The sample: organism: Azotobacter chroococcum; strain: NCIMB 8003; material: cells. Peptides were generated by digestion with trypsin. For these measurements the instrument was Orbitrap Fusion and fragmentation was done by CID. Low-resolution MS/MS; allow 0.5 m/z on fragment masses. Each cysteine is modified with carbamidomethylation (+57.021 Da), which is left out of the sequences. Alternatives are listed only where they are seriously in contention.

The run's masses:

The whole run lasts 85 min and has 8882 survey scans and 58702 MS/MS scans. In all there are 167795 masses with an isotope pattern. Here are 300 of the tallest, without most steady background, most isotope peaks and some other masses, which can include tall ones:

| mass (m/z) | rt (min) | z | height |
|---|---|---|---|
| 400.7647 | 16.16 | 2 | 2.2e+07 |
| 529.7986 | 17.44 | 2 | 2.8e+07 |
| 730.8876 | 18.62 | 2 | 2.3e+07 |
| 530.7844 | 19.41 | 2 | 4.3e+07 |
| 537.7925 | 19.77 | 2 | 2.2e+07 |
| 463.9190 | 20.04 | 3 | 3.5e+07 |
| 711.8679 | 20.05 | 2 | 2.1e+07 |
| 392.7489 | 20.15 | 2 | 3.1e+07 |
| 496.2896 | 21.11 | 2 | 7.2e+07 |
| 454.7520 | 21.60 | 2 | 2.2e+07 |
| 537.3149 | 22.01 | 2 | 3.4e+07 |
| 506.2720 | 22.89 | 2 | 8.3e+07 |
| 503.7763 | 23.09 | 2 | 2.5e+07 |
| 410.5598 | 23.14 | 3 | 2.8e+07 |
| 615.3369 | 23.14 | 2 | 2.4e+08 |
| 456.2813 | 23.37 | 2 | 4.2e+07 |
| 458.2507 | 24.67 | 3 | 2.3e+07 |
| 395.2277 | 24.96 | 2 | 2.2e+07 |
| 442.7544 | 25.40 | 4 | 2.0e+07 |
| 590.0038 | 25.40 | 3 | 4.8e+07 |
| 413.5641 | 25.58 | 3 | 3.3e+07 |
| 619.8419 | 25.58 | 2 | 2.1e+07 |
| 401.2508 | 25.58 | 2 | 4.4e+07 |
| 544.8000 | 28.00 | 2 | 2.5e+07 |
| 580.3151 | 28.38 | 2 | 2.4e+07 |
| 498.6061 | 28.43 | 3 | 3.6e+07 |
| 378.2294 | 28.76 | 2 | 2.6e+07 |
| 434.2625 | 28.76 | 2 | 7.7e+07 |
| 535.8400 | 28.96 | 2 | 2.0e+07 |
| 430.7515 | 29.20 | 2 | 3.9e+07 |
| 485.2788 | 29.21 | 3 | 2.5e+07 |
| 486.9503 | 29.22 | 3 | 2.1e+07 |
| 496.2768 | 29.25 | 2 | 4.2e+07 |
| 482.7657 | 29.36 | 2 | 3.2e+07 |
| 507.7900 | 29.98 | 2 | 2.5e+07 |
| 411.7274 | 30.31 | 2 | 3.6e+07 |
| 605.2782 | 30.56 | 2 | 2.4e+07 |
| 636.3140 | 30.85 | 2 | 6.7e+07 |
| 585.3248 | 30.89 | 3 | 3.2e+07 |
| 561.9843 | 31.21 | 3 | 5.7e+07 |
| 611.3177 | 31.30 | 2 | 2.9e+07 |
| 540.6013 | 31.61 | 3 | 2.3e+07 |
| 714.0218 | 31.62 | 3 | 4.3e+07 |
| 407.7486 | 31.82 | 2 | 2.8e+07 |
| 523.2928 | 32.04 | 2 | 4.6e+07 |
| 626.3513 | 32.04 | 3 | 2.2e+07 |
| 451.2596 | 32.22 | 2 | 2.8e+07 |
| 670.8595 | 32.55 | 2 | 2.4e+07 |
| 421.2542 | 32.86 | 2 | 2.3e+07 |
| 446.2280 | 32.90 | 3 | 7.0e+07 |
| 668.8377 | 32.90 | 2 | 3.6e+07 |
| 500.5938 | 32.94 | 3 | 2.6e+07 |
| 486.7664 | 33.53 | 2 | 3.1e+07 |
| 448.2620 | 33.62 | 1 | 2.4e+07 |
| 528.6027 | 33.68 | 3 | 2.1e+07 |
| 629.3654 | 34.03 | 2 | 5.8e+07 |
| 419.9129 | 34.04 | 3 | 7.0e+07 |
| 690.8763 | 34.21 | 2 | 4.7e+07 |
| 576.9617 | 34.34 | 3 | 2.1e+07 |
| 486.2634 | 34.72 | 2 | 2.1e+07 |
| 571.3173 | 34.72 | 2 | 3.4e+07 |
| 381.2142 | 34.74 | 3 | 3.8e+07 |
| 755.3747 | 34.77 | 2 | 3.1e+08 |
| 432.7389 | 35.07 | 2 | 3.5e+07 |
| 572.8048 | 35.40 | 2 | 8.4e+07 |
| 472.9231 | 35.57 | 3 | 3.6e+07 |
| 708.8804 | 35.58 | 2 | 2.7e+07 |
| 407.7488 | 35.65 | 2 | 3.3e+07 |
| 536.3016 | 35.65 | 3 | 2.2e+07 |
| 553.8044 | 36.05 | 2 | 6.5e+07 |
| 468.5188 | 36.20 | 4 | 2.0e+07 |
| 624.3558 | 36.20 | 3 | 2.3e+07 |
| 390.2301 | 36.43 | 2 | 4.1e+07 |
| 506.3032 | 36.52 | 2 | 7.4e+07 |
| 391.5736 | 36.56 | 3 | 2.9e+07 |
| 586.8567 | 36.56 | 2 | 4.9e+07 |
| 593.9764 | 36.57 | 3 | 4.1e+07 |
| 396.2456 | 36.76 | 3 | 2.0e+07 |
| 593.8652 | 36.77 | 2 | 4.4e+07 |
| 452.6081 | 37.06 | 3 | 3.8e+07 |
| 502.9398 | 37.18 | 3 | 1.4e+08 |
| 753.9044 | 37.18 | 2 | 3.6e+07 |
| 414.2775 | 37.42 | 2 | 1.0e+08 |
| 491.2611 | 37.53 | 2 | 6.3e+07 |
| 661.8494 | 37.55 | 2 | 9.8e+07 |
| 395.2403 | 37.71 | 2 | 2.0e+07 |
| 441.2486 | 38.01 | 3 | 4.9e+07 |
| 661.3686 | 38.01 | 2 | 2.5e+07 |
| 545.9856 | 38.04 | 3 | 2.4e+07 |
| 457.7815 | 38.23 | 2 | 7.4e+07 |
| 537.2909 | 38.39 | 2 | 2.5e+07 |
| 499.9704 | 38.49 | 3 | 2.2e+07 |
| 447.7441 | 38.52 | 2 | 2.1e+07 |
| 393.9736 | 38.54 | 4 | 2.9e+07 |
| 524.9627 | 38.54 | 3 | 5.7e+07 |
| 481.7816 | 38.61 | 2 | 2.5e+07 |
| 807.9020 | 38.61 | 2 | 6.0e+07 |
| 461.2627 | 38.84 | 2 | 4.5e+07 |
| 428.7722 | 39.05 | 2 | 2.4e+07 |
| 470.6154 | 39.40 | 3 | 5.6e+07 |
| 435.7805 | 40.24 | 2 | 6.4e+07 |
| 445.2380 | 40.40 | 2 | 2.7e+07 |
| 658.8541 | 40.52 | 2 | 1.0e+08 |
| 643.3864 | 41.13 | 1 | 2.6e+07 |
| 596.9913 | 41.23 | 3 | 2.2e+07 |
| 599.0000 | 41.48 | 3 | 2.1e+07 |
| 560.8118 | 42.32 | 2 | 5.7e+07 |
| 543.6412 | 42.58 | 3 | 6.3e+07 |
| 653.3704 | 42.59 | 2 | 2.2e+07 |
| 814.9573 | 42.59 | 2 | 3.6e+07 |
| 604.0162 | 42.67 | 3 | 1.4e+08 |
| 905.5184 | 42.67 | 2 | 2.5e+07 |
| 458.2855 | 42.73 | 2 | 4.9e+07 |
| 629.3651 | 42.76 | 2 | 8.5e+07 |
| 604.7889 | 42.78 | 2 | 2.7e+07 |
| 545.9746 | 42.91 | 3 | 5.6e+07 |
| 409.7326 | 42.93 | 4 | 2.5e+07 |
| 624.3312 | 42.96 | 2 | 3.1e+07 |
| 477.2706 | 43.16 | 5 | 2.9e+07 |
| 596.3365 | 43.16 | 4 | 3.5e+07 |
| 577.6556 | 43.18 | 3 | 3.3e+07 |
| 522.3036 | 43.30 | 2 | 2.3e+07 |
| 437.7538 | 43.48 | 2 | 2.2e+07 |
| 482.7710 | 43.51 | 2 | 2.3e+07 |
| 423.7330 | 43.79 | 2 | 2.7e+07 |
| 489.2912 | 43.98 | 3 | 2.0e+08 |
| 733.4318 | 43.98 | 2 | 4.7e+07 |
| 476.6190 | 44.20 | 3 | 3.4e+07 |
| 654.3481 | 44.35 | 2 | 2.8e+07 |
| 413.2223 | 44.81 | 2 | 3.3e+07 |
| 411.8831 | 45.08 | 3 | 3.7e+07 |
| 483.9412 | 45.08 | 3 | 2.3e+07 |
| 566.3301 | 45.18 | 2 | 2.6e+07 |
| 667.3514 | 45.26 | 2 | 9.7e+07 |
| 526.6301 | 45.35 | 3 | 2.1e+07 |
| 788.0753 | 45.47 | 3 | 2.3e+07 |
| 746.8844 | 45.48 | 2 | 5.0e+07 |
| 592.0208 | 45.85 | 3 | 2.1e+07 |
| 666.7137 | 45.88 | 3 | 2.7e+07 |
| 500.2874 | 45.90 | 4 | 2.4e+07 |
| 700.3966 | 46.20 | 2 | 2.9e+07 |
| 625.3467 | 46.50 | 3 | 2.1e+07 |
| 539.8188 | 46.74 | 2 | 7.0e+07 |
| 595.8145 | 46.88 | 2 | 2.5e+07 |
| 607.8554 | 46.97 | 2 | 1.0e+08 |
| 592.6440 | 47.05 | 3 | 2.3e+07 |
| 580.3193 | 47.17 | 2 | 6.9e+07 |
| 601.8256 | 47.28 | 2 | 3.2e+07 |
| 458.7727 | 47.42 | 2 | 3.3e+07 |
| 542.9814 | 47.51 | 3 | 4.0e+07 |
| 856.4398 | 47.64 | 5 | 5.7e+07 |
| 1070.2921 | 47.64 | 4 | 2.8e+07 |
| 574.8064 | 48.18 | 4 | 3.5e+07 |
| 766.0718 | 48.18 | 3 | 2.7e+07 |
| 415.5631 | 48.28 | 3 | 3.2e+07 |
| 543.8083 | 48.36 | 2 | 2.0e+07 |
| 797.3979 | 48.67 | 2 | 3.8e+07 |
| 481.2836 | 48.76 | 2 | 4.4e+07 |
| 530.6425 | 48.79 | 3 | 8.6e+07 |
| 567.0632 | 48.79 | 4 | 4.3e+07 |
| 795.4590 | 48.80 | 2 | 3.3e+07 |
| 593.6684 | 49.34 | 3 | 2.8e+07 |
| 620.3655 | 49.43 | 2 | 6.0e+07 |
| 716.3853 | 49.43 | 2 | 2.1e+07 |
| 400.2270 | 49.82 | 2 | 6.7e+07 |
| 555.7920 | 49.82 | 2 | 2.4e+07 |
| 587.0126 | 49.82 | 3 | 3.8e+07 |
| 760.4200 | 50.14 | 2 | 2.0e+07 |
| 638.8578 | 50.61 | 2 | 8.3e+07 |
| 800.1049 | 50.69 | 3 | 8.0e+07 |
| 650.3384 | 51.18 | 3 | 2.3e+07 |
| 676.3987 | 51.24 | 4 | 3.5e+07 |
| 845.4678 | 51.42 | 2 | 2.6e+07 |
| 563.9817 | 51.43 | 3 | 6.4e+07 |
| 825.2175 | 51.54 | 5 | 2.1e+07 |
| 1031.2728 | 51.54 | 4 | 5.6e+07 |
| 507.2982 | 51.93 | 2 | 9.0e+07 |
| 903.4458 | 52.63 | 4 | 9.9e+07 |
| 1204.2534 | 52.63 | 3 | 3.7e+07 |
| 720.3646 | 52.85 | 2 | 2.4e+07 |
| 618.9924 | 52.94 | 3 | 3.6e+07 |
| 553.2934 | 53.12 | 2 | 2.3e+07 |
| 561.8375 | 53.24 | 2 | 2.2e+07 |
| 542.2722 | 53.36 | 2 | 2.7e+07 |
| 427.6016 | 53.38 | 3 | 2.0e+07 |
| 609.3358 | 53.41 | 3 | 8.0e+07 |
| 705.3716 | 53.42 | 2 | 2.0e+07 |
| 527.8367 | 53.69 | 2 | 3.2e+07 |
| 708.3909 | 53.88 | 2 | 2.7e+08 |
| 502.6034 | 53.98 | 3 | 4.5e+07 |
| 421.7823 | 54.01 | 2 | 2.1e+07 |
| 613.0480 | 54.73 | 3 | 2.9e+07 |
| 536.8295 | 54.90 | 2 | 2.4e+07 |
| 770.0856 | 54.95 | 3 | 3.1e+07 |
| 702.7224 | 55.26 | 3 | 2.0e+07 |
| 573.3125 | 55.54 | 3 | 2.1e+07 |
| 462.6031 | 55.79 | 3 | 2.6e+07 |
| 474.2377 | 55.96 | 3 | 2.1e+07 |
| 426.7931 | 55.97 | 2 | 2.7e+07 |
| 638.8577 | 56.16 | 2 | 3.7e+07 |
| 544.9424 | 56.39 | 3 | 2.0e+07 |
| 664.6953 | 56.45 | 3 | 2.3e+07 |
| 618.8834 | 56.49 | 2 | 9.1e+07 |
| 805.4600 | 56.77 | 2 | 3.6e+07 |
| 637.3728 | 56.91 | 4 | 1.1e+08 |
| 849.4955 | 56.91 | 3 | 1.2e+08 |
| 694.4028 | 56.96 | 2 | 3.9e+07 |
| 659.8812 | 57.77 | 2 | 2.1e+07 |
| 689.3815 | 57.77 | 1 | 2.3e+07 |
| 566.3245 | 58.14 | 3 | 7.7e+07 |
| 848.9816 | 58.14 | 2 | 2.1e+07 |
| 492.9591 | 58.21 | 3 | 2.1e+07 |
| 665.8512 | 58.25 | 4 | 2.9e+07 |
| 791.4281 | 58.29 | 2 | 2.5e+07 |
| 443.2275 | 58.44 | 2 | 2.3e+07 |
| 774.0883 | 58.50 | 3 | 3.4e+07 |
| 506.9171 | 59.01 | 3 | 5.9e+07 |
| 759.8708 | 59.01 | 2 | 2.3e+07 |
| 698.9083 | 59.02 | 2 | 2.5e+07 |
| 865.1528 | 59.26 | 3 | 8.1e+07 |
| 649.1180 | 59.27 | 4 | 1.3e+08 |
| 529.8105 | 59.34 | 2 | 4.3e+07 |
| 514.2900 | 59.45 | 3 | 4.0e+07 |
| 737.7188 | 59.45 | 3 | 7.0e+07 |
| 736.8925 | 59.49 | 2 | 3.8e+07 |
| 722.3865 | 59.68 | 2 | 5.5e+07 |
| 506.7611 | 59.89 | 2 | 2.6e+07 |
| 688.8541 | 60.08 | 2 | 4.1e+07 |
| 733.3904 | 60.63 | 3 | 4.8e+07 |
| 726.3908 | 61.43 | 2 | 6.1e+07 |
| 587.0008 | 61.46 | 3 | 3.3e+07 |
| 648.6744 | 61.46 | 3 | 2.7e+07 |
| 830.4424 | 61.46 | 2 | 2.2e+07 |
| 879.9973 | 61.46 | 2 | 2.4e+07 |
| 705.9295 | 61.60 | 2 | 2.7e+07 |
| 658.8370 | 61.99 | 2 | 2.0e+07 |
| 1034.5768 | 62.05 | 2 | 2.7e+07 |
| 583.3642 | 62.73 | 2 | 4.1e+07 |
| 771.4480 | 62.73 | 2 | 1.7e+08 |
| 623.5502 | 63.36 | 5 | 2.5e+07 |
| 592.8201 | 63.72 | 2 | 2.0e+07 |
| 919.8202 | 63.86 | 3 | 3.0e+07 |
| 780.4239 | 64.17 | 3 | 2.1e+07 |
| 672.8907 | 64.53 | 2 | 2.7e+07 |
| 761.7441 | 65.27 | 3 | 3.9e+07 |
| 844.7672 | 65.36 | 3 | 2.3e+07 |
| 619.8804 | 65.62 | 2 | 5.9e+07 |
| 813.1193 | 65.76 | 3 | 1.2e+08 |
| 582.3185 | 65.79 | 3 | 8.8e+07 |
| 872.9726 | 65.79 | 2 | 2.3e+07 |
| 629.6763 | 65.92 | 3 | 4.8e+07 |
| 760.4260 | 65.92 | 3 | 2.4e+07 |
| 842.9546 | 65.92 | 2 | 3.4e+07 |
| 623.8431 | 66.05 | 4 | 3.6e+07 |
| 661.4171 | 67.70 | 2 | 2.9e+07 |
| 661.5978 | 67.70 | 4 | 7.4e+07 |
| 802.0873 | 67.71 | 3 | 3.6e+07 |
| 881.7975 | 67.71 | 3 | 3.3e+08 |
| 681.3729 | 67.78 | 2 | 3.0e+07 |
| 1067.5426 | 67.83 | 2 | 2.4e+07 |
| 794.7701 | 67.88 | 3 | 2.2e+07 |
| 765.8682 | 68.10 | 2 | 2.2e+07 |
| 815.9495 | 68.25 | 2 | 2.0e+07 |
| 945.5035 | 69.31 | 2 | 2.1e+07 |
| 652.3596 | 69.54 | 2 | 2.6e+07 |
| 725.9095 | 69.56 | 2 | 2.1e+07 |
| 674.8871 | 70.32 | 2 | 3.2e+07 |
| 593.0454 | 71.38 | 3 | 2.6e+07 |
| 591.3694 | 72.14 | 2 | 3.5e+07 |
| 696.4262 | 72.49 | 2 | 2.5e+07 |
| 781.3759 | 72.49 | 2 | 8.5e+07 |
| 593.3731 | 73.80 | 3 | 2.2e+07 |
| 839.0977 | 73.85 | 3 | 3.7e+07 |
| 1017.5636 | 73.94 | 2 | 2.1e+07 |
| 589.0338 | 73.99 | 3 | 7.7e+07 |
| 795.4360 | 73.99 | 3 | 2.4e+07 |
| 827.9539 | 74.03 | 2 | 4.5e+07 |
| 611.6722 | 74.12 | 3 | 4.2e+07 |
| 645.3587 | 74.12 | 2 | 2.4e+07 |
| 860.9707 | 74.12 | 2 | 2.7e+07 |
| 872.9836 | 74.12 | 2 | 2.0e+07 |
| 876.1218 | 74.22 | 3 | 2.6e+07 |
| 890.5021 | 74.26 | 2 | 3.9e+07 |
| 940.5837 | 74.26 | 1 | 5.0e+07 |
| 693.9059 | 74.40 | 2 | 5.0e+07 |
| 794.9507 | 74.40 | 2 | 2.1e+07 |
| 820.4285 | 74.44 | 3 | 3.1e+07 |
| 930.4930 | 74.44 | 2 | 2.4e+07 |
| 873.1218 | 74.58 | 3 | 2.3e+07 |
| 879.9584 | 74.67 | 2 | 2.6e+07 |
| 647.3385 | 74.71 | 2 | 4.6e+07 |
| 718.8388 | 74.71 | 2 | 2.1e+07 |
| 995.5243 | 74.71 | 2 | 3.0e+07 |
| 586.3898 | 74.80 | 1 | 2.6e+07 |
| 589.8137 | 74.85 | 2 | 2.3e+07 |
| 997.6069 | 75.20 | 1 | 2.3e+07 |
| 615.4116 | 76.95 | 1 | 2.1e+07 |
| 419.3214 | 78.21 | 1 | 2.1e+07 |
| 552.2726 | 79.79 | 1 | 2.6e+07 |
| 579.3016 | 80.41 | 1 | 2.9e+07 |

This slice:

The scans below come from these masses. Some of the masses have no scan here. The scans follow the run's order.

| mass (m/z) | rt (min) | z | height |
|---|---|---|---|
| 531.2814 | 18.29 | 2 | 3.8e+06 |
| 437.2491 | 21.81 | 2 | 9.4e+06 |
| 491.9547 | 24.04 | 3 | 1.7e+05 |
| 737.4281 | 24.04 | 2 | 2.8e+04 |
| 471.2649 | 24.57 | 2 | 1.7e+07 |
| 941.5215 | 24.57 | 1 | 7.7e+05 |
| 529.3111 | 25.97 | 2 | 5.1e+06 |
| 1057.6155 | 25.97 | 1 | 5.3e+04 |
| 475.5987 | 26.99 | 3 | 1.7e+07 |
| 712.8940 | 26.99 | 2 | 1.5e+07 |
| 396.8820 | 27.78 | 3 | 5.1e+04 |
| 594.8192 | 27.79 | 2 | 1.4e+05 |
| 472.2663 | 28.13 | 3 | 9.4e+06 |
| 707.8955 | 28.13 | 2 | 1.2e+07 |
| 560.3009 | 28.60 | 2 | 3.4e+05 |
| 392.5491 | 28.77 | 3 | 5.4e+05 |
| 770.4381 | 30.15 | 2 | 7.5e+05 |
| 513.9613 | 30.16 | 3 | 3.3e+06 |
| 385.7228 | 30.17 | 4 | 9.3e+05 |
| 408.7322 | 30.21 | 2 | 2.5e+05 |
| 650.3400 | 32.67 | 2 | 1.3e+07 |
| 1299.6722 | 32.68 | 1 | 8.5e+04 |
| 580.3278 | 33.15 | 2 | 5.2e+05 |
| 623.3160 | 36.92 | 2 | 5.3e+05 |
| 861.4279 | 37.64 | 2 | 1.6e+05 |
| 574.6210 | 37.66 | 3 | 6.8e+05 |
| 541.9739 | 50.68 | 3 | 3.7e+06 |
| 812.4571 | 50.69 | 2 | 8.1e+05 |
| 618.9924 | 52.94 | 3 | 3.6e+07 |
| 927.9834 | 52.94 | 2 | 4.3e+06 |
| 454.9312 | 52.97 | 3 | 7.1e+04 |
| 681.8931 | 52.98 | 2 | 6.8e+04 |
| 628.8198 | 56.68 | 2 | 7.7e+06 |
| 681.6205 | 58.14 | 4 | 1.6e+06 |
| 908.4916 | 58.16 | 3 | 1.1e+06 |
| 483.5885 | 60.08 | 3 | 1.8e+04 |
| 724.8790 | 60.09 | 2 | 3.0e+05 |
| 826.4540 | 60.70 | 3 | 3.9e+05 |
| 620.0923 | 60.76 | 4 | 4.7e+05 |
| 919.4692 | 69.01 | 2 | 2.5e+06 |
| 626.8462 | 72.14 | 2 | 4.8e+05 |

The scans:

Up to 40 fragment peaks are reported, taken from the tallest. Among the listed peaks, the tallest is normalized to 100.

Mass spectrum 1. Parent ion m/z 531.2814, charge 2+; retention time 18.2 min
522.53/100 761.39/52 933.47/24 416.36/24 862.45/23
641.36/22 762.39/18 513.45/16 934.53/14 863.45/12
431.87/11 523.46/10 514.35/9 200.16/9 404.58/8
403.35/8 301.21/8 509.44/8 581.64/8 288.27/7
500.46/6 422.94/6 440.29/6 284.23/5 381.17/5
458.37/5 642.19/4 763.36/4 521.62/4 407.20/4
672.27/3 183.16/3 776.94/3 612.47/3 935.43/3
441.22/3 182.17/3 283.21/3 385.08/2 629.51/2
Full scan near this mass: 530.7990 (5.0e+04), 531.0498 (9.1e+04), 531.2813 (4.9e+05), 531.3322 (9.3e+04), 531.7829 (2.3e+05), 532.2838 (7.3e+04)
Peak assignments: b2-H2O = 182.17; b2-NH3 = 183.16; b2 = 200.16; b3-H2O = 283.21; b3-NH3 = 284.23; b3 = 301.21; y3 = 407.20; y7++ = 431.87; b5-H2O = 509.44; precursor-H2O++ = 522.53; y6 = 761.39; y6 isotope = 762.39; y7 = 862.45; y7 isotope = 863.45; y8 = 933.47; y8 isotope = 934.53
Peptide matches: {"KATPEQMTR": "80%", "something else": "20%"}

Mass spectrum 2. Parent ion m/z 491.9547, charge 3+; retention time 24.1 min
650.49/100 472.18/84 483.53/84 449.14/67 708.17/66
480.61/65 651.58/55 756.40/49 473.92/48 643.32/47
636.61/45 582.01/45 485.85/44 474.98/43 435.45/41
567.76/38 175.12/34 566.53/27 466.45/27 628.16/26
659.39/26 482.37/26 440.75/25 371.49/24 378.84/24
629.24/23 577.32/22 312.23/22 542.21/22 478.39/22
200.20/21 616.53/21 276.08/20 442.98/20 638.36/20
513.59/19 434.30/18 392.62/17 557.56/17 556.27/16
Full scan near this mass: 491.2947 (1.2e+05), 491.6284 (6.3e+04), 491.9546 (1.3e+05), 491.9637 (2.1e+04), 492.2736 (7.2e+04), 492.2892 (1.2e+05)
Peak assignments: y1 = 175.12; y2 = 312.23; b6++ = 392.62; y3 = 449.14; b8++ = 513.59; b4-NH3 = 556.27; y4 = 577.32; b9++ = 582.01; b10++ = 650.49; y10++ = 659.39
Peptide matches: {"RRFLPNLQHHR": "99%"}

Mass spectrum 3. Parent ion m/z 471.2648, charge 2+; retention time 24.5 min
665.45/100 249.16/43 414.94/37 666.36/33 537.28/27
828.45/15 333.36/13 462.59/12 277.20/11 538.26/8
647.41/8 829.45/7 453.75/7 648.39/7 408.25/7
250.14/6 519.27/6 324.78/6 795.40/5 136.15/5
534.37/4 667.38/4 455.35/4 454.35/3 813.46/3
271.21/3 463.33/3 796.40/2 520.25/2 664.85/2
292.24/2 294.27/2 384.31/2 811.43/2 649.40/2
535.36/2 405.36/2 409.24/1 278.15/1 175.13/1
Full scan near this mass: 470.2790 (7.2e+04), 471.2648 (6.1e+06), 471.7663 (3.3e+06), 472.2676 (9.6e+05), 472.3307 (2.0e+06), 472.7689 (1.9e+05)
Peak assignments: imm. Y = 136.15; a2 = 249.16; b2 = 277.20; y2 = 294.27; y5++ = 333.36; y3 = 408.25; y3 isotope = 409.24; y6++ = 414.94; precursor-H2O++ = 462.59; y4-H2O = 519.27; b4 = 534.37; b4 isotope = 535.36; y4 = 537.28; y4 isotope = 538.26; y5-H2O = 647.41; y5 = 665.45; y5 isotope = 666.36; b6 = 795.40; b6 isotope = 796.40; y6 = 828.45; y6 isotope = 829.45
Peptide matches: {"LYKENFK": "99%"}

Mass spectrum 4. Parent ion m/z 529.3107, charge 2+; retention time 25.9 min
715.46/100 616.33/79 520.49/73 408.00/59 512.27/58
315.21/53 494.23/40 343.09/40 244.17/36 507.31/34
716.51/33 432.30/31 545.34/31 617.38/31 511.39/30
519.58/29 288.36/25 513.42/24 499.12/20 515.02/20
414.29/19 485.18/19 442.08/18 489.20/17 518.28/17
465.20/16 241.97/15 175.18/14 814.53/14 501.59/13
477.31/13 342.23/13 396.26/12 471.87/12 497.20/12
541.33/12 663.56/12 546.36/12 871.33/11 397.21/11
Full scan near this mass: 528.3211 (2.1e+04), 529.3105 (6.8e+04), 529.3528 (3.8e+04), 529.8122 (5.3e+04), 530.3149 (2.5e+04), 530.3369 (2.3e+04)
Peak assignments: b3 = 244.17; a4 = 315.21; b4 = 343.09; y7++ = 408.00; y3-H2O or a5 = 414.29; y3 = 432.30; b5 = 442.08; y8++ = 465.20; y9++ = 494.23; precursor-H2O++ = 520.49; y4 = 545.34; y4 isotope = 546.36; y5 = 616.33; y5 isotope = 617.38; y6 = 715.46; y6 isotope = 716.51; y7 = 814.53
Peptide matches: {"AGDVVAIREK": "99%"}

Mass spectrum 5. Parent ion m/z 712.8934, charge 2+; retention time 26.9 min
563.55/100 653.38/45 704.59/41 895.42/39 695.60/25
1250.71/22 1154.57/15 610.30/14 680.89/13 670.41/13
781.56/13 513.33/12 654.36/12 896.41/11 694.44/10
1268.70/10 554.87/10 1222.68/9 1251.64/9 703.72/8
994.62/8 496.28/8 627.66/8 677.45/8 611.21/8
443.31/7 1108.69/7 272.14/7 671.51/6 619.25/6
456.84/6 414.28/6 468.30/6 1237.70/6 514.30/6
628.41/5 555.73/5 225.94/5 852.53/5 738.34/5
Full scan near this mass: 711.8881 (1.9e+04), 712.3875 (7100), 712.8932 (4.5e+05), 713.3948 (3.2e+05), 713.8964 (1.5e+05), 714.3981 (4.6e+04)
Peak assignments: a3 = 272.14; b4 = 414.28; y3-NH3 = 443.31; y7++ = 456.84; b5-NH3 = 496.28; b5 = 513.33; b5 isotope = 514.30; y9++ = 563.55; b6-NH3 = 610.30; b6 or y10++ = 627.66; y5-NH3 = 653.38; y5-NH3 isotope = 654.36; y5 = 670.41; y5 isotope = 671.51; y11++ = 677.45; precursor-H2O++ = 703.72; b7-NH3 = 738.34; y6-NH3 = 781.56; b8 = 852.53; y8-NH3 = 994.62; y9-NH3 = 1108.69; a11 = 1222.68; y10-NH3 = 1237.70; b11 = 1250.71; b11 isotope = 1251.64
Peptide matches: {"AVENVNQPIRER": "99%"}

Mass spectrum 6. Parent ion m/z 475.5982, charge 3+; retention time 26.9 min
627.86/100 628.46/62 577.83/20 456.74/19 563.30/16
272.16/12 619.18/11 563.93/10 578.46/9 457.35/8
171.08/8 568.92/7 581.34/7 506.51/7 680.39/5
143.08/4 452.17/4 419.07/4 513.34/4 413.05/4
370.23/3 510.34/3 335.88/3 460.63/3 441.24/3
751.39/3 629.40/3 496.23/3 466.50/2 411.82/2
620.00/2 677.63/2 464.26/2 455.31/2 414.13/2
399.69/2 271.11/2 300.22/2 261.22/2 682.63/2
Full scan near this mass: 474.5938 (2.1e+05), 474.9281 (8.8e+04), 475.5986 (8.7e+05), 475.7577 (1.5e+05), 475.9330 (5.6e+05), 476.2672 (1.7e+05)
The same neutral mass as scan 5, at another charge and at about the same time. The peaks in common include that scan's b5, y7++, y9++ and y11++.
Peak assignments: a2 = 143.08; b2 = 171.08; a3 = 272.16; b3 = 300.22; y5++ = 335.88; y7++ = 456.74; b5-NH3 = 496.23; y8++ = 506.51; b5 = 513.34; y9++ = 563.30; y10-H2O++ = 619.18; y10++ = 627.86; y11++ = 677.63
Peptide matches: {"AVENVNQPIRER": "99%"}

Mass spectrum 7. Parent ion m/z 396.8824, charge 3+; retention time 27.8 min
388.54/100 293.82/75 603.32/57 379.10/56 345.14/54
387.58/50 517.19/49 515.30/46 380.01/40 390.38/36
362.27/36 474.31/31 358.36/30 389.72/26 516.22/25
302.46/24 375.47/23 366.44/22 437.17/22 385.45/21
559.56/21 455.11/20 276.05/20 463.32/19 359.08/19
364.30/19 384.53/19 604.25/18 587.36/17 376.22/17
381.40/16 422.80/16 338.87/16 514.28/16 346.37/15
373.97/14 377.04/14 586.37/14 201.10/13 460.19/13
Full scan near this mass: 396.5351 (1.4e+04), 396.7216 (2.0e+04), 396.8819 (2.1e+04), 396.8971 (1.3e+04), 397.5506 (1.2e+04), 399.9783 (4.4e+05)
Peak assignments: b5++ = 293.82; y5++ = 302.46; y3 = 345.14; b6++ = 358.36; y7++ = 387.58; b7++ = 422.80; y4 = 474.31; b4 = 515.30; y9++ = 517.19; b5 = 586.37; y5 = 603.32; y5 isotope = 604.25
Peptide matches: {"RMQVAEEGIR": "99%"}

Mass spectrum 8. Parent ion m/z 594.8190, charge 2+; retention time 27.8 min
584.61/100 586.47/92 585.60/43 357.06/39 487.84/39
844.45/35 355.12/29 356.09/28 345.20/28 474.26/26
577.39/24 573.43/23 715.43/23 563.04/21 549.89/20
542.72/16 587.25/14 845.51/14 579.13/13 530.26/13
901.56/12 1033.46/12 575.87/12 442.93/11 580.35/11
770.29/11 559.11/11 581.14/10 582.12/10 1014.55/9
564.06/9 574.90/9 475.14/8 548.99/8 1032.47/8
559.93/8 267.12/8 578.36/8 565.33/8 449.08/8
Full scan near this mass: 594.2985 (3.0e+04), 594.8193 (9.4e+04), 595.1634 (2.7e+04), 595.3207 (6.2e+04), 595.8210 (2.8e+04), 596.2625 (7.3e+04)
Peak assignments: y3 = 345.20; y4 = 474.26; y4 isotope = 475.14; b6 = 715.43; b7 = 844.45; b7 isotope = 845.51; y8 or b8 = 901.56; b9 = 1014.55; y9 = 1032.47
Peptide matches: {"RMQVAEEGIR": "95%"}

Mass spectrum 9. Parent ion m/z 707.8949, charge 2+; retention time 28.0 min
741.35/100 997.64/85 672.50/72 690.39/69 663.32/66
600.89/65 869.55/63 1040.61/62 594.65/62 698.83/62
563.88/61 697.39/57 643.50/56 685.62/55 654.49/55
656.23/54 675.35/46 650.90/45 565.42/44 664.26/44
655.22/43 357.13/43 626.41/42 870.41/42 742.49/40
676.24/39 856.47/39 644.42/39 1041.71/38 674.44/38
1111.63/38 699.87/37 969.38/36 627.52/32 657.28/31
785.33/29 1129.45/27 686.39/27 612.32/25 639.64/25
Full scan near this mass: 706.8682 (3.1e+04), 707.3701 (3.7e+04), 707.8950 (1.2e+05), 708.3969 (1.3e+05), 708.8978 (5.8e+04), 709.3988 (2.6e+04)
Peak assignments: b4 = 357.13; y11++ = 565.42; y12++ = 600.89; b6 = 626.41; y7 = 674.44; precursor-H2O++ = 698.83; b7 = 741.35; b7 isotope = 742.49; b8 = 869.55; b8 isotope = 870.41; b9 = 997.64; y11 = 1129.45
Peptide matches: {"TLAAIRDQKEGAAA": "99%"}

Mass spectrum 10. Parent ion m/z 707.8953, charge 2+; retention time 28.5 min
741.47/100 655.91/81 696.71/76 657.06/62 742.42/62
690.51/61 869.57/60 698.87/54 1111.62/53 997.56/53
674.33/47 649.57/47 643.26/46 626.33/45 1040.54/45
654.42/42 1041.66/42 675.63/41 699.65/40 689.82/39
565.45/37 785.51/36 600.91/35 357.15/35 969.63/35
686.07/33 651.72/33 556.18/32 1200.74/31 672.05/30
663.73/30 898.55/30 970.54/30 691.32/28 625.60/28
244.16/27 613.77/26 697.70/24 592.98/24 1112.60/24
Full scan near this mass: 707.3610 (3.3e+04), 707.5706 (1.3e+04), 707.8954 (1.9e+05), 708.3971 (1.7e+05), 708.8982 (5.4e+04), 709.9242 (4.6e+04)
The same precursor as scan 9. Shared peaks include scan 9's b4, b6, b7, b8, b9, y7, y11++ and y12++.
Peak assignments: b4 = 357.15; y11++ = 565.45; y12++ = 600.91; b6 = 626.33; y7 = 674.33; precursor-H2O++ = 698.87; b7 = 741.47; b7 isotope = 742.42; b8 = 869.57; b9 = 997.56; y12 = 1200.74
Peptide matches: {"TLAAIRDQKEGAAA": "99%"}

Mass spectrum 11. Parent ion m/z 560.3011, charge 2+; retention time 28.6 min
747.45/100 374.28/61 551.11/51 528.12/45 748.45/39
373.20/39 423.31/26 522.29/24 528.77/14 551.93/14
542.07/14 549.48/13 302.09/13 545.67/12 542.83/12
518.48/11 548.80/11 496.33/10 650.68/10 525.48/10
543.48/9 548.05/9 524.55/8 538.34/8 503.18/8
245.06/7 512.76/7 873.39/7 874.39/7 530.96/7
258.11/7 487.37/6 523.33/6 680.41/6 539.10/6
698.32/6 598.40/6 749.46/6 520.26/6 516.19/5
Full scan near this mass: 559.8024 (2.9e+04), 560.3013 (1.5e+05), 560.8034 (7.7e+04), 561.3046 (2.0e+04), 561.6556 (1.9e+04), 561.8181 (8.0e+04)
Peak assignments: b3 = 258.11; b4 = 373.20; y6++ = 374.28; y3 = 423.31; y8-H2O++ = 487.37; y8++ = 496.33; y4 = 522.29; y4 isotope = 523.33; precursor-H2O++ = 551.11; b6 = 598.40; y5 = 650.68; b7-NH3 = 680.41; y6 = 747.45; y6 isotope = 748.45
Peptide matches: {"AGEDPKVFTR": "99%"}

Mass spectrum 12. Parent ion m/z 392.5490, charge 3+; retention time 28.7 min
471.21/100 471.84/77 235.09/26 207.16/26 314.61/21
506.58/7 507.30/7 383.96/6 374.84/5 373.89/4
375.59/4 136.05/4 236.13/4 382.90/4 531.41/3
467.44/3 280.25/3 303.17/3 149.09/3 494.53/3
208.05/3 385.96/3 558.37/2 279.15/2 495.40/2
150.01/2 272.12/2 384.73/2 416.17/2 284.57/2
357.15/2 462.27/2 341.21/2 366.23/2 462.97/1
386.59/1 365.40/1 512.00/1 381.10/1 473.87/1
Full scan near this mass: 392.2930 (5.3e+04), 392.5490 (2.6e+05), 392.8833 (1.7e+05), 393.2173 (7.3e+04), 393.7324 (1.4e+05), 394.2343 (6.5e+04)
Peak assignments: a2 = 207.16; b2 = 235.09; y3 = 303.17; y9++ = 471.21; y5 = 531.41
Peptide matches: {"YAPNAKDLAGR": "70%", "something else": "30%"}

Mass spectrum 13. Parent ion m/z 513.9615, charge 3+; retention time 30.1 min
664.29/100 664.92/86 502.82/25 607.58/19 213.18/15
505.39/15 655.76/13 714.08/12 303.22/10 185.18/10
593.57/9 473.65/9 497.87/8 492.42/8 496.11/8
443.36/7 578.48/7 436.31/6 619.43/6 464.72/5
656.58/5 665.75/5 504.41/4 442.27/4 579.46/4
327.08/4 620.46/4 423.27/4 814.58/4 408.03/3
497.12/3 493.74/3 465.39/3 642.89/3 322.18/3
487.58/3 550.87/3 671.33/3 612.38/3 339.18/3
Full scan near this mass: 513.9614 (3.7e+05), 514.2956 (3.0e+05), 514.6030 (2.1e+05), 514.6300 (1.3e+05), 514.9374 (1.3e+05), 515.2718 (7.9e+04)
Peak assignments: a2 = 185.18; b2 = 213.18; y2 = 303.22; b3 = 327.08; y8++ = 464.72; b10++ = 497.87; y9-H2O++ = 505.39; y11++ = 607.58; b6 = 612.38; b12++ = 619.43; y12-H2O++ or y12-NH3++ = 655.76; y12++ = 664.29; y13++ = 714.08
Peptide matches: {"IVNGEVPDGLKDKR": "90%"}

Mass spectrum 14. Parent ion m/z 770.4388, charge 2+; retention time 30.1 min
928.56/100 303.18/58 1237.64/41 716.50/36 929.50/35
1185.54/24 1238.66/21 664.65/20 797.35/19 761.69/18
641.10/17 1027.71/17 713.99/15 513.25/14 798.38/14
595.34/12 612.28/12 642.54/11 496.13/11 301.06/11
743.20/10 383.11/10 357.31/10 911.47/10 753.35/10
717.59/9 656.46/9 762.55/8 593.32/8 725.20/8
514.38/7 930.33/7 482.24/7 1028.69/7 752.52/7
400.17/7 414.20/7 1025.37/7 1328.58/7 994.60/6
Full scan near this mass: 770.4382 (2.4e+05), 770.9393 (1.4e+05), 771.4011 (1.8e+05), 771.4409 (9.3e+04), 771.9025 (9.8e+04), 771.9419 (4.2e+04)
The same neutral mass as scan 13, in a different charge state and at about the same time. Recurring here: scan 13's b6, y2, y12++ and y13++.
Peak assignments: y2 = 303.18; y3-H2O = 400.17; b5-NH3 = 496.13; b5 = 513.25; b6-NH3 = 595.34; b6 = 612.28; y12++ = 664.65; y13++ = 713.99; y6 = 716.50; y6 isotope = 717.59; precursor-H2O++ = 761.69; y8-NH3 = 911.47; y8 = 928.56; y8 isotope = 929.50; b10 = 994.60; y9 = 1027.71; y9 isotope = 1028.69; b12 = 1237.64; b12 isotope = 1238.66
Peptide matches: {"IVNGEVPDGLKDKR": "99%"}

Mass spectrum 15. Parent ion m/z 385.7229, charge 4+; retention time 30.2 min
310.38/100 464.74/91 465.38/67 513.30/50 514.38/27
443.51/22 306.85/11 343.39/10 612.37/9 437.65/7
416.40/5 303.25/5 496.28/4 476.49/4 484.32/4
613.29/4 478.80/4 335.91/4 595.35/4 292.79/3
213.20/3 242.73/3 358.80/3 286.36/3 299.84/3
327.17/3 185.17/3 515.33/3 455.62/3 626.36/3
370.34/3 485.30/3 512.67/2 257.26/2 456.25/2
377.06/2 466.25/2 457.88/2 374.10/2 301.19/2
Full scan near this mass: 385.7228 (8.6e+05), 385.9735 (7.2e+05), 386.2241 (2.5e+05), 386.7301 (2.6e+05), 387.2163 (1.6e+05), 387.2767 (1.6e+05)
The same neutral mass as scan 13, in a different charge state and at about the same time. Recurring here: scan 13's b2, b3, b6, y2 and y8++.
Peak assignments: a2 = 185.17; b2 = 213.20; y2 = 303.25; b6++ = 306.85; y8+++ = 310.38; b3 = 327.17; y9+++ = 343.39; y7++ = 416.40; y12+++ = 443.51; y8++ = 464.74; b5 = 513.30; b6 = 612.37; b6 isotope = 613.29
Peptide matches: {"IVNGEVPDGLKDKR": "99%"}

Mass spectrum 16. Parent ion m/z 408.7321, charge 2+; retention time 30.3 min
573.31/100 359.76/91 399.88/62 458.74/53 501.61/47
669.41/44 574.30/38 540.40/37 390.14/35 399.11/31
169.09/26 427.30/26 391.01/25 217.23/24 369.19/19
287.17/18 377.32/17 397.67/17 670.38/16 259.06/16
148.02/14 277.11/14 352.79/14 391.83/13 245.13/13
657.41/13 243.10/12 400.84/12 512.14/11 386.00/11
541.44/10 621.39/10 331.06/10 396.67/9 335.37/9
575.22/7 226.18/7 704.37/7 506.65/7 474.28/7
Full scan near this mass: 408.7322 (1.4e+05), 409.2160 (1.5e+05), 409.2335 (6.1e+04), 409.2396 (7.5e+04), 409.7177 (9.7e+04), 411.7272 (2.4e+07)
Peak assignments: y1 = 148.02; b2-NH3 = 226.18; b2 = 243.10; y2-H2O = 259.06; y2 = 277.11; b6++ = 335.37; y3 = 390.14; precursor-H2O++ = 399.88; b4 = 427.30; b5 = 540.40; b5 isotope = 541.44; y5 = 574.30; y5 isotope = 575.22; b6 = 669.41; b6 isotope = 670.38
Peptide matches: {"NKALLEE": "60%", "something else": "40%"}

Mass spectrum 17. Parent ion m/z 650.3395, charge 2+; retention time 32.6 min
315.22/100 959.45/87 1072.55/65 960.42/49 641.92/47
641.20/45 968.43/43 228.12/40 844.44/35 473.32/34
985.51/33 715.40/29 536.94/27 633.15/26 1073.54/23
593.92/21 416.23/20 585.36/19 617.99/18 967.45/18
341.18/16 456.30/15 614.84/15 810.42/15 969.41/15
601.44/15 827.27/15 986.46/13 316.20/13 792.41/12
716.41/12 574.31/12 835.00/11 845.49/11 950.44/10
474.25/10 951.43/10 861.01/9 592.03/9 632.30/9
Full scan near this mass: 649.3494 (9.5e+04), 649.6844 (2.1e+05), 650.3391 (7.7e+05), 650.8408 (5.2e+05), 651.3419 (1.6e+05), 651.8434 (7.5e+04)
Peak assignments: b2 = 228.12; y3 = 315.22; b3 = 341.18; y4 = 416.23; b4 = 456.30; y5 = 473.32; y5 isotope = 474.25; y10++ = 536.94; b5 = 585.36; y11++ = 593.92; y6 = 601.44; precursor-H2O++ = 641.20; y7 = 715.40; y7 isotope = 716.41; b7-NH3 = 810.42; y8 = 844.44; y8 isotope = 845.49; y9 = 959.45; y9 isotope = 960.42; b9-H2O = 967.45; b9-NH3 = 968.43; b9-NH3 isotope = 969.41; b9 = 985.51; b9 isotope = 986.46; y10 = 1072.55; y10 isotope = 1073.54
Peptide matches: {"LNIDENQGTPAK": "99%"}

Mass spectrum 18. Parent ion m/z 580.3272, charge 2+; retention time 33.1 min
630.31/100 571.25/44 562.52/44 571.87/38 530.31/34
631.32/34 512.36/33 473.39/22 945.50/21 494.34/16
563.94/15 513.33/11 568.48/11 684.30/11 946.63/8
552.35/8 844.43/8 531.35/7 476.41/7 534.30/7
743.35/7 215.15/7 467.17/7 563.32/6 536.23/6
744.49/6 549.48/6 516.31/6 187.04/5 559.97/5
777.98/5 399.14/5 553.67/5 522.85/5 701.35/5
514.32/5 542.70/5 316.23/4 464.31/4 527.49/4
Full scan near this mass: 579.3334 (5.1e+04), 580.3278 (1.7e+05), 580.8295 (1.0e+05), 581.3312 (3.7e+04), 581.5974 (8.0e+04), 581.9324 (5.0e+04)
Peak assignments: a2 = 187.04; b2 = 215.15; b3 = 316.23; b4-H2O = 399.14; y9++ = 473.39; b5-H2O = 512.36; b5-H2O isotope = 513.33; y5-NH3 = 516.31; b5 = 530.31; b5 isotope = 531.35; precursor-H2O++ = 571.25; y6 = 630.31; y6 isotope = 631.32; b7 = 684.30; y7 = 743.35; y8 = 844.43; y9 = 945.50; y9 isotope = 946.63
Peptide matches: {"TLTTLPGNSQK": "99%"}

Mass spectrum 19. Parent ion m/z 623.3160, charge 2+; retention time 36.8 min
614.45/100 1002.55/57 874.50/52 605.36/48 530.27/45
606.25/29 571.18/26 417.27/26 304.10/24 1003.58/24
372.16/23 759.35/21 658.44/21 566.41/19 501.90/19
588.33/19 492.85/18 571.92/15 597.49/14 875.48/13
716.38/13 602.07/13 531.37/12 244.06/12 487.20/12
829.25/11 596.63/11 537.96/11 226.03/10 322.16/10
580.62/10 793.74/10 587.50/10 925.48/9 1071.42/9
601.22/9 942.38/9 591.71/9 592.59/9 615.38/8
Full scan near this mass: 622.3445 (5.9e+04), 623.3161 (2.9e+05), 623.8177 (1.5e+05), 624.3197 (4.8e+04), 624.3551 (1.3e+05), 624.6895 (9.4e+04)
Peak assignments: b2-H2O = 226.03; b2 = 244.06; y2 = 304.10; b3 = 372.16; y3 = 417.27; b4 = 487.20; y8++ = 501.90; y4 = 530.27; y4 isotope = 531.37; y9++ = 566.41; b5-NH3 = 571.18; b5 = 588.33; precursor-H2O++ = 614.45; y5 = 658.44; b6 = 716.38; y6 = 759.35; b7 = 829.25; y7 = 874.50; y7 isotope = 875.48; b8-NH3 = 925.48; b8 = 942.38; y8 = 1002.55; y8 isotope = 1003.58; b9 = 1071.42
Peptide matches: {"NEQDTQLLER": "99%"}

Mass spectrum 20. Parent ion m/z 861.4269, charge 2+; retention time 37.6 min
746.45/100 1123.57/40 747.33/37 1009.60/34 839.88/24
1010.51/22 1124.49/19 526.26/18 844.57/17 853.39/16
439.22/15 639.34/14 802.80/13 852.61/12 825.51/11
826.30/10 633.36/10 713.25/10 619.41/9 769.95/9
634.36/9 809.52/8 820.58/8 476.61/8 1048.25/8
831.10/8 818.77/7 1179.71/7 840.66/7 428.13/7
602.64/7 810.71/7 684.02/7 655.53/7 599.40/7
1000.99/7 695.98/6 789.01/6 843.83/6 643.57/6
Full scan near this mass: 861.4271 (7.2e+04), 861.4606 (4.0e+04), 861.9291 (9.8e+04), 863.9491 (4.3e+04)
Peak assignments: y3 = 439.22; y4 = 526.26; b6 = 599.40; y5 = 639.34; b7 = 713.25; y6 = 825.51; precursor-H2O++ = 852.61; precursor-NH3++ = 853.39; y8 = 1009.60; y8 isotope = 1010.51; y9 = 1123.57; y9 isotope = 1124.49; b11-NH3 = 1179.71
Peptide matches: {"ANNNGKNPSWLSYEK": "99%"}

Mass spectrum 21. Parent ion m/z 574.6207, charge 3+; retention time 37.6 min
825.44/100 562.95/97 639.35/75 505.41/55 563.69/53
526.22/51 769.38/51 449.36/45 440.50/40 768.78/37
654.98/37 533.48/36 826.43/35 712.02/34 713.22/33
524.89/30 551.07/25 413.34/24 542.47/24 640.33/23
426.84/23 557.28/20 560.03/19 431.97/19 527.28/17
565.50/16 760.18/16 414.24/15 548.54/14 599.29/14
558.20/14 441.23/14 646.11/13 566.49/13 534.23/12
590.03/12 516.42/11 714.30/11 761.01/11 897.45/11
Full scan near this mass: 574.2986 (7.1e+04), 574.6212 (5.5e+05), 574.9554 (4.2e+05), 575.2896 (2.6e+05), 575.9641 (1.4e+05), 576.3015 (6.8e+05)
The same neutral mass as scan 20, at another charge and at about the same time. Recurring here: that scan's b6, y4, y5 and y6.
Peak assignments: y6++ = 413.34; b9++ = 449.36; y8++ = 505.41; y4 = 526.22; y4 isotope = 527.28; b10++ = 542.47; y14+++ = 551.07; b11-H2O++ = 590.03; b6 = 599.29; y5 = 639.35; y5 isotope = 640.33; y11++ = 654.98; y12++ = 712.02; y13++ = 768.78; y6 = 825.44; y6 isotope = 826.43; b9 = 897.45
Peptide matches: {"ANNNGKNPSWLSYEK": "99%"}

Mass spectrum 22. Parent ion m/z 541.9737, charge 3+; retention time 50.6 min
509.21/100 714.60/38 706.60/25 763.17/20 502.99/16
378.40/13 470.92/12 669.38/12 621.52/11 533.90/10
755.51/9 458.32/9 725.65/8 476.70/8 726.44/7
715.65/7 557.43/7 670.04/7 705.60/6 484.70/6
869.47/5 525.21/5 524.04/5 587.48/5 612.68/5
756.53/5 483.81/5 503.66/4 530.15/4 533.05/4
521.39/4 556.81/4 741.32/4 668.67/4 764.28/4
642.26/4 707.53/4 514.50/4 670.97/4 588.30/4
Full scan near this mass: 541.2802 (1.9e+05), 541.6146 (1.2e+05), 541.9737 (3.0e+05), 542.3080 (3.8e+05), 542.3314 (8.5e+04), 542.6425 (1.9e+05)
Peak assignments: y7++ = 378.40; y4 = 458.32; b8++ = 483.81; y13+++ = 509.21; y5 = 557.43; y11++ = 621.52; y12++ = 714.60; b13++ = 725.65; b6 = 741.32; y7 = 755.51; y7 isotope = 756.53; y13++ = 763.17; b7 = 869.47
Peptide matches: {"VPWENDKPTVVALR": "99%"}

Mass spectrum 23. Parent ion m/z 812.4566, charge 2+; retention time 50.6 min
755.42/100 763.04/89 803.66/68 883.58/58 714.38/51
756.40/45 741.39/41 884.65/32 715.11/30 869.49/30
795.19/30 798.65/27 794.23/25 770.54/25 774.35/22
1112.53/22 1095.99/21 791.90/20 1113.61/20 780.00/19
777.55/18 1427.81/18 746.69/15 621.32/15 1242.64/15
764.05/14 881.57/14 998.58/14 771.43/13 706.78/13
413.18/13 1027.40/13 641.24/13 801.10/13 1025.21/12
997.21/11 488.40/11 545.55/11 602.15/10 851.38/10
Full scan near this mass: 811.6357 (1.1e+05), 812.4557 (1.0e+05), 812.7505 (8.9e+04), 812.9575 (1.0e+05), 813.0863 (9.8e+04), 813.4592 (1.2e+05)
The same neutral mass as scan 22, at another charge and at about the same time. Shared peaks include that scan's b6, b7, y7, y11++, y12++ and y13++.
Peak assignments: y11++ = 621.32; y12++ = 714.38; b6 = 741.39; y7 = 755.42; y7 isotope = 756.40; y13++ = 763.04; precursor-H2O++ = 803.66; b7-H2O = 851.38; b7 = 869.49; y8 = 883.58; y8 isotope = 884.65; y9 = 998.58; y10 = 1112.53; y12 = 1427.81
Peptide matches: {"VPWENDKPTVVALR": "99%"}

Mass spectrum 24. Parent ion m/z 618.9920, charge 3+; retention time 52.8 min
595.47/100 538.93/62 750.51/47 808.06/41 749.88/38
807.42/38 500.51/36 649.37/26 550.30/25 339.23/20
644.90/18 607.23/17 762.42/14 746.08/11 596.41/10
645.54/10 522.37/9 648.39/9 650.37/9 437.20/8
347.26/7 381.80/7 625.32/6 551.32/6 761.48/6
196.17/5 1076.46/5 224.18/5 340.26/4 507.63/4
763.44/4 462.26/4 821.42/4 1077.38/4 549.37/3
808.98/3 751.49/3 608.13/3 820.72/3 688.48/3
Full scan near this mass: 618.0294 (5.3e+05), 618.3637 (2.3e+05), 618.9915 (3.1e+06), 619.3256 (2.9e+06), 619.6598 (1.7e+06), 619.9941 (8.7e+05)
Peak assignments: b2-H2O = 224.18; b3-H2O = 339.23; y3 = 347.26; y6++ = 381.80; b4-NH3 = 437.20; y4 = 462.26; y13+++ = 500.51; y9++ or y14+++ = 538.93; b5-H2O = 549.37; b5-NH3 = 550.30; b5-NH3 isotope = 551.32; y10++ = 595.47; y5-H2O or b11-H2O++ = 607.23; y5 = 625.32; y11++ = 644.90; b6-H2O = 648.39; b6-NH3 = 649.37; b6-NH3 isotope = 650.37; b12-H2O++ = 688.48; b13-H2O++ = 746.08; y13++ = 749.88; b7-H2O = 761.48; y6 = 762.42; y6 isotope = 763.44; y14++ = 807.42; y9 = 1076.46; y9 isotope = 1077.38
Peptide matches: {"QLDPLVIGQEHYDTAR": "99%"}

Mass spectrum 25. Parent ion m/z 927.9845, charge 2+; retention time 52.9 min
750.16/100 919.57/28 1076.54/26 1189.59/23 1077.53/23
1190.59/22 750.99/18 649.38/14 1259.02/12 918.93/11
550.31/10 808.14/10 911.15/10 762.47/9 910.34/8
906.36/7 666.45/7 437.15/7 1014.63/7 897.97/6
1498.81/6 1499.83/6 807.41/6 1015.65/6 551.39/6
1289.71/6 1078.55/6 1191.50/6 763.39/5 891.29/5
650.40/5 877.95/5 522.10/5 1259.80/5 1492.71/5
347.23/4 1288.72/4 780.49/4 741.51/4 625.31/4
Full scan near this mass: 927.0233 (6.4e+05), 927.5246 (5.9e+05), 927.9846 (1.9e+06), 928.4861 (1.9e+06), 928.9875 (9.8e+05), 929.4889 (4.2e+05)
Same neutral mass as scan 24, at another charge and at about the same time. Recurring here: scan 24's y3, y5, y9, y13++ and y14++.
Peak assignments: y3 = 347.23; b4-NH3 = 437.15; b5-NH3 = 550.31; y5 = 625.31; b6-NH3 = 649.38; b6-NH3 isotope = 650.40; b6 = 666.45; y13++ = 750.16; b7-NH3 or y6 = 762.47; y14++ = 807.41; precursor-H2O++ = 918.93; y9 = 1076.54; y9 isotope = 1077.53; y10 = 1189.59; y10 isotope = 1190.59; y11 = 1288.72; y13 = 1498.81; y13 isotope = 1499.83
Peptide matches: {"QLDPLVIGQEHYDTAR": "99%"}

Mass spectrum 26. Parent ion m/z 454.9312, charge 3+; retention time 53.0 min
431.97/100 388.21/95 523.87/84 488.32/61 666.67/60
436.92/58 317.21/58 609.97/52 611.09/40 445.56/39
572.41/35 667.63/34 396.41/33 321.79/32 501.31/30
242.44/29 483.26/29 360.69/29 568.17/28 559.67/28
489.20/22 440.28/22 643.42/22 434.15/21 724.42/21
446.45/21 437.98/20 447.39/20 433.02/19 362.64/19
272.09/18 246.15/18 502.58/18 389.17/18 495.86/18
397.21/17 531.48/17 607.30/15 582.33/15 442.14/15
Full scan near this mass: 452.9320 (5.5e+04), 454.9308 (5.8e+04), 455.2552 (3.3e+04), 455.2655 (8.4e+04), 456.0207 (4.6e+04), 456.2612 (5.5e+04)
Peak assignments: y2 = 246.15; y3 = 317.21; b7++ = 360.69; y4 = 388.21; y4 isotope = 389.17; b8++ = 396.41; b9++ = 431.97; b10++ = 488.32; y5 = 501.31; b11++ = 523.87; b12++ = 559.67; y6 = 572.41; b6 = 607.30; y7 = 643.42
Peptide matches: {"HNVANALAALAAAR": "99%"}

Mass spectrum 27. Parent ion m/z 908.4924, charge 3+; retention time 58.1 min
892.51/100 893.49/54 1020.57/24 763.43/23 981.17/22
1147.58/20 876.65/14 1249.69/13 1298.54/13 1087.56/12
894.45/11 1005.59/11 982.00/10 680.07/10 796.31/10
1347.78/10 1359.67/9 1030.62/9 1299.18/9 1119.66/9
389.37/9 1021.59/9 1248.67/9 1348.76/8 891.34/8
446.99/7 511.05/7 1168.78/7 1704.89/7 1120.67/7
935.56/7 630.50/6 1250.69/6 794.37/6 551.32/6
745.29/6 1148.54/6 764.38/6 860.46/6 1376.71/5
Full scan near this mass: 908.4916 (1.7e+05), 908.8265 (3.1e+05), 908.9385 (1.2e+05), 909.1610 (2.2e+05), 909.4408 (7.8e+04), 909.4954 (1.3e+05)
Peak assignments: y3 = 389.37; y7++ = 446.99; y8++ = 511.05; b5 = 551.32; b12-H2O++ = 630.50; b13-H2O++ = 680.07; b7-H2O = 745.29; b7 = 763.43; b7 isotope = 764.38; y14++ = 796.31; b8 = 876.65; y7 = 892.51; y7 isotope = 893.49; y17++ = 981.17; b9 = 1005.59; y8 = 1020.57; y8 isotope = 1021.59; y18++ = 1030.62; y19++ = 1087.56; y9 = 1119.66; y9 isotope = 1120.67; y10 = 1248.67; a12 = 1249.69; y23++ = 1298.54; y11 = 1347.78; y11 isotope = 1348.76; b13 = 1376.71
Peptide matches: {"KGSYDLVLEQGSVVEVKPQYDITR": "99%"}

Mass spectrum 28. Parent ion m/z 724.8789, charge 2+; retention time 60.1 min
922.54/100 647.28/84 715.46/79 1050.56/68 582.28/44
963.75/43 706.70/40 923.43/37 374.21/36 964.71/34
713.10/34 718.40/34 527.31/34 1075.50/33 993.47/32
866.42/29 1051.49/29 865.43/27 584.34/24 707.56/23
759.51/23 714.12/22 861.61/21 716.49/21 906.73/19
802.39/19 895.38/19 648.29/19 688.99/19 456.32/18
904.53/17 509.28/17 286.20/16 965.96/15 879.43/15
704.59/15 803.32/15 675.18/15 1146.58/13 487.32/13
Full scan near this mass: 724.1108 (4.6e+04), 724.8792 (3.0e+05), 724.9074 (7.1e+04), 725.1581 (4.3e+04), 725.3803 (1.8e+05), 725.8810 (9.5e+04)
Peak assignments: b3 = 286.20; y3 = 374.21; b5 = 456.32; y4 = 487.32; b6-H2O = 509.28; b6 = 527.31; y11++ = 582.28; b7 = 584.34; y5 = 647.28; y5 isotope = 648.29; y6 = 718.40; b9 = 802.39; y7 = 865.43; y8 = 922.54; y8 isotope = 923.43; y9 = 993.47; y10 = 1050.56; y10 isotope = 1051.49; b11 = 1075.50; b12 = 1146.58
Peptide matches: {"GVEIGAGFACIAQR": "99%"}

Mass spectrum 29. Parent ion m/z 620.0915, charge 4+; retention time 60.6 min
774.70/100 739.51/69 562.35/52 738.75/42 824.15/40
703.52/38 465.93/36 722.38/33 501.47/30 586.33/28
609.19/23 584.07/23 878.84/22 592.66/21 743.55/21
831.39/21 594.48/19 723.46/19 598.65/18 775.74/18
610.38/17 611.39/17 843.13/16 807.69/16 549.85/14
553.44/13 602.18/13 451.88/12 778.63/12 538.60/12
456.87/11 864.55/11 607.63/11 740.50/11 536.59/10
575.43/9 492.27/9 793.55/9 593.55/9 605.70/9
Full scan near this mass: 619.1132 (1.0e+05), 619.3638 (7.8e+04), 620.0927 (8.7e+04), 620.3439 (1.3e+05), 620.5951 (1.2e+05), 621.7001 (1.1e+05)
Peak assignments: b9++ = 465.93; b10++ = 501.47; b17+++ = 562.35; y5 = 609.19; y13++ = 703.52; y6 = 722.38; y6 isotope = 723.46; y14++ = 738.75; b15++ = 743.55; y15++ = 774.70; y7 = 793.55; b16++ = 807.69; y16++ = 824.15; b8 = 831.39; b17++ = 843.13; y8 = 864.55
Peptide matches: {"KSTPFAAQVAAERAGQAALEYGLK": "90%"}

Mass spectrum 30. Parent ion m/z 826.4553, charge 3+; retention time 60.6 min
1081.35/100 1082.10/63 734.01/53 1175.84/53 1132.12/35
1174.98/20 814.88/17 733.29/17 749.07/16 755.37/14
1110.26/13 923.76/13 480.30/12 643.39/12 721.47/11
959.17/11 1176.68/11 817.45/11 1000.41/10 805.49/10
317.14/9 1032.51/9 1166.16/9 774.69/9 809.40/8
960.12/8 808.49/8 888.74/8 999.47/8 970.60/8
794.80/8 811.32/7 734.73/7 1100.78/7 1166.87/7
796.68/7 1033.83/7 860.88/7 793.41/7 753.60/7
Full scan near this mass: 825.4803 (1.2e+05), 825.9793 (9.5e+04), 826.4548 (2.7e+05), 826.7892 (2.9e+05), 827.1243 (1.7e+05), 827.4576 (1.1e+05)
Peak assignments: y3 or b3 = 317.14; y4 = 480.30; y21+++ or b21+++ = 721.47; y15++ = 774.69; y7 = 793.41; y16-H2O++ = 814.88; y18++ = 923.76; y19++ = 959.17; b20++ = 999.47; y20++ or y10-NH3 = 1032.51; y21++ or b21++ = 1081.35; b23++ or y23-H2O++ = 1166.16; y23++ = 1174.98
Peptide matches: {"KSTPFAAQVAAERAGQAALEYGLK": "90%"}

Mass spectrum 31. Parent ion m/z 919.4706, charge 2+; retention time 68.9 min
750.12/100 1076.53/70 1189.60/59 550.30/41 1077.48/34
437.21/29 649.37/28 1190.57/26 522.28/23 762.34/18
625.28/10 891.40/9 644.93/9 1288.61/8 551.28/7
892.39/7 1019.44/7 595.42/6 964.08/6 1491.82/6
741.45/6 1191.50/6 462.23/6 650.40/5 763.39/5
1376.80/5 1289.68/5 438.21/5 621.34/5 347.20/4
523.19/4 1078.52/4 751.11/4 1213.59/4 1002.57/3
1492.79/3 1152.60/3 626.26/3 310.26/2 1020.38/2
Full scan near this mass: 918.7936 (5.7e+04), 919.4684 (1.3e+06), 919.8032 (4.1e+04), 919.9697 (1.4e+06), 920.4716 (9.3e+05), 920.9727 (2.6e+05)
Against scan 24, this peptide measures about 17.03 Da lighter. Shared peaks include that scan's y3, y4, y5, y6, y10++, y11++ and y13++.
Peak assignments: y3 = 347.20; b4 = 437.21; b4 isotope = 438.21; y4 = 462.23; a5 = 522.28; b5 = 550.30; b5 isotope = 551.28; y10++ = 595.42; a6 = 621.34; y5 = 625.28; y5 isotope = 626.26; y11++ = 644.93; b6 = 649.37; b6 isotope = 650.40; y13++ = 750.12; y6 = 762.34; y6 isotope = 763.39; y7 = 891.40; y8-NH3 = 1002.57; y8 = 1019.44; y8 isotope = 1020.38; y9 or b10 = 1076.53; y10 = 1189.60; y10 isotope = 1190.57; b11 = 1213.59; y11 = 1288.61; y11 isotope = 1289.68; b12 = 1376.80; b13 = 1491.82; b13 isotope = 1492.79
Peptide matches: {"(-17.03)-QLDPLVIGQEHYDTAR": "99%"}

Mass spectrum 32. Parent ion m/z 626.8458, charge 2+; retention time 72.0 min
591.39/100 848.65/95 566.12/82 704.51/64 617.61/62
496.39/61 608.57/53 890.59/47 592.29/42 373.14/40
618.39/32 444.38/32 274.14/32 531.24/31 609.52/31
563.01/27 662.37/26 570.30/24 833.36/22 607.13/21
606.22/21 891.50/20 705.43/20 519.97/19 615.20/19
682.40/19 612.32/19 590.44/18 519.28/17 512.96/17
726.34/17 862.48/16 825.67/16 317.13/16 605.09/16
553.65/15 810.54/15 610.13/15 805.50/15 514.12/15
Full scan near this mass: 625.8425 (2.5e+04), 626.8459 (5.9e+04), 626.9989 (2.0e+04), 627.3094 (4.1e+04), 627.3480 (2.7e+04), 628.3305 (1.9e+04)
Peak assignments: y2 = 274.14; y3 = 373.14; y4 = 444.38; y9++ = 519.28; b6-H2O = 531.24; y10++ = 563.01; y5 = 591.39; y5 isotope = 592.29; precursor-H2O++ = 617.61; b7 = 662.37; y6 = 704.51; y6 isotope = 705.43; b9-H2O = 862.48; y8 = 890.59; y8 isotope = 891.50
Peptide matches: {"AGSFGELFAVVR": "99%"}

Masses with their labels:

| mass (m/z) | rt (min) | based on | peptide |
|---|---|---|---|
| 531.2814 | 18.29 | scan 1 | KATPEQMTR (uncertain) |
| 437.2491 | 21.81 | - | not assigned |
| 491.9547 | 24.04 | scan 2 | RRFLPNLQHHR |
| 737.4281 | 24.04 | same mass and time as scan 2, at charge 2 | RRFLPNLQHHR |
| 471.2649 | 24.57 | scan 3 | LYKENFK |
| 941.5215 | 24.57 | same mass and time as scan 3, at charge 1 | LYKENFK |
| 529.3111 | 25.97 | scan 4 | AGDVVAIREK |
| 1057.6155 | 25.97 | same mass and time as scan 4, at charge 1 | AGDVVAIREK |
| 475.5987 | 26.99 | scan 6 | AVENVNQPIRER |
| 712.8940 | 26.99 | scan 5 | AVENVNQPIRER |
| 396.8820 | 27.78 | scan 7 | RMQVAEEGIR |
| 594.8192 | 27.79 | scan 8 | RMQVAEEGIR |
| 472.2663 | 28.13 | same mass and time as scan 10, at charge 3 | TLAAIRDQKEGAAA |
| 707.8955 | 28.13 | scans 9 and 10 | TLAAIRDQKEGAAA |
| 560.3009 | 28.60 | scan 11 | AGEDPKVFTR |
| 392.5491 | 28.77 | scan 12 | YAPNAKDLAGR (uncertain) |
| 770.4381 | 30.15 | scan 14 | IVNGEVPDGLKDKR |
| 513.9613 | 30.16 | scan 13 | IVNGEVPDGLKDKR |
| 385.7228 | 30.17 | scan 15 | IVNGEVPDGLKDKR |
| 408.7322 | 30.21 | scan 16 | NKALLEE (uncertain) |
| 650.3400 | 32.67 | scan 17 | LNIDENQGTPAK |
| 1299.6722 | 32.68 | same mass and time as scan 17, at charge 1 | LNIDENQGTPAK |
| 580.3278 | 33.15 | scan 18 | TLTTLPGNSQK |
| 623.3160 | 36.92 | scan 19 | NEQDTQLLER |
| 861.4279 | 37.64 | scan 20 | ANNNGKNPSWLSYEK |
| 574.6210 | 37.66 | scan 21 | ANNNGKNPSWLSYEK |
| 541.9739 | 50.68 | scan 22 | VPWENDKPTVVALR |
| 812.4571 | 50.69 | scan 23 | VPWENDKPTVVALR |
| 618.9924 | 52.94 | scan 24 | QLDPLVIGQEHYDTAR |
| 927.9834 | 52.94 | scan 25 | QLDPLVIGQEHYDTAR |
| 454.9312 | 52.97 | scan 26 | HNVANALAALAAAR |
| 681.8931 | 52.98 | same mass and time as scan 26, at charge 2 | HNVANALAALAAAR |
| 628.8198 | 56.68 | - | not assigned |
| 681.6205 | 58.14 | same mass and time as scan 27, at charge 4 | KGSYDLVLEQGSVVEVKPQYDITR |
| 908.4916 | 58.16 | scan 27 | KGSYDLVLEQGSVVEVKPQYDITR |
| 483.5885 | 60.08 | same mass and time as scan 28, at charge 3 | GVEIGAGFACIAQR |
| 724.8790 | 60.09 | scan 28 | GVEIGAGFACIAQR |
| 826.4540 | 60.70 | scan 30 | KSTPFAAQVAAERAGQAALEYGLK |
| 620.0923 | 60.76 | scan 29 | KSTPFAAQVAAERAGQAALEYGLK |
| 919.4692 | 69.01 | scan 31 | (-17.03)-QLDPLVIGQEHYDTAR |
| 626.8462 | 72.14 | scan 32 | AGSFGELFAVVR |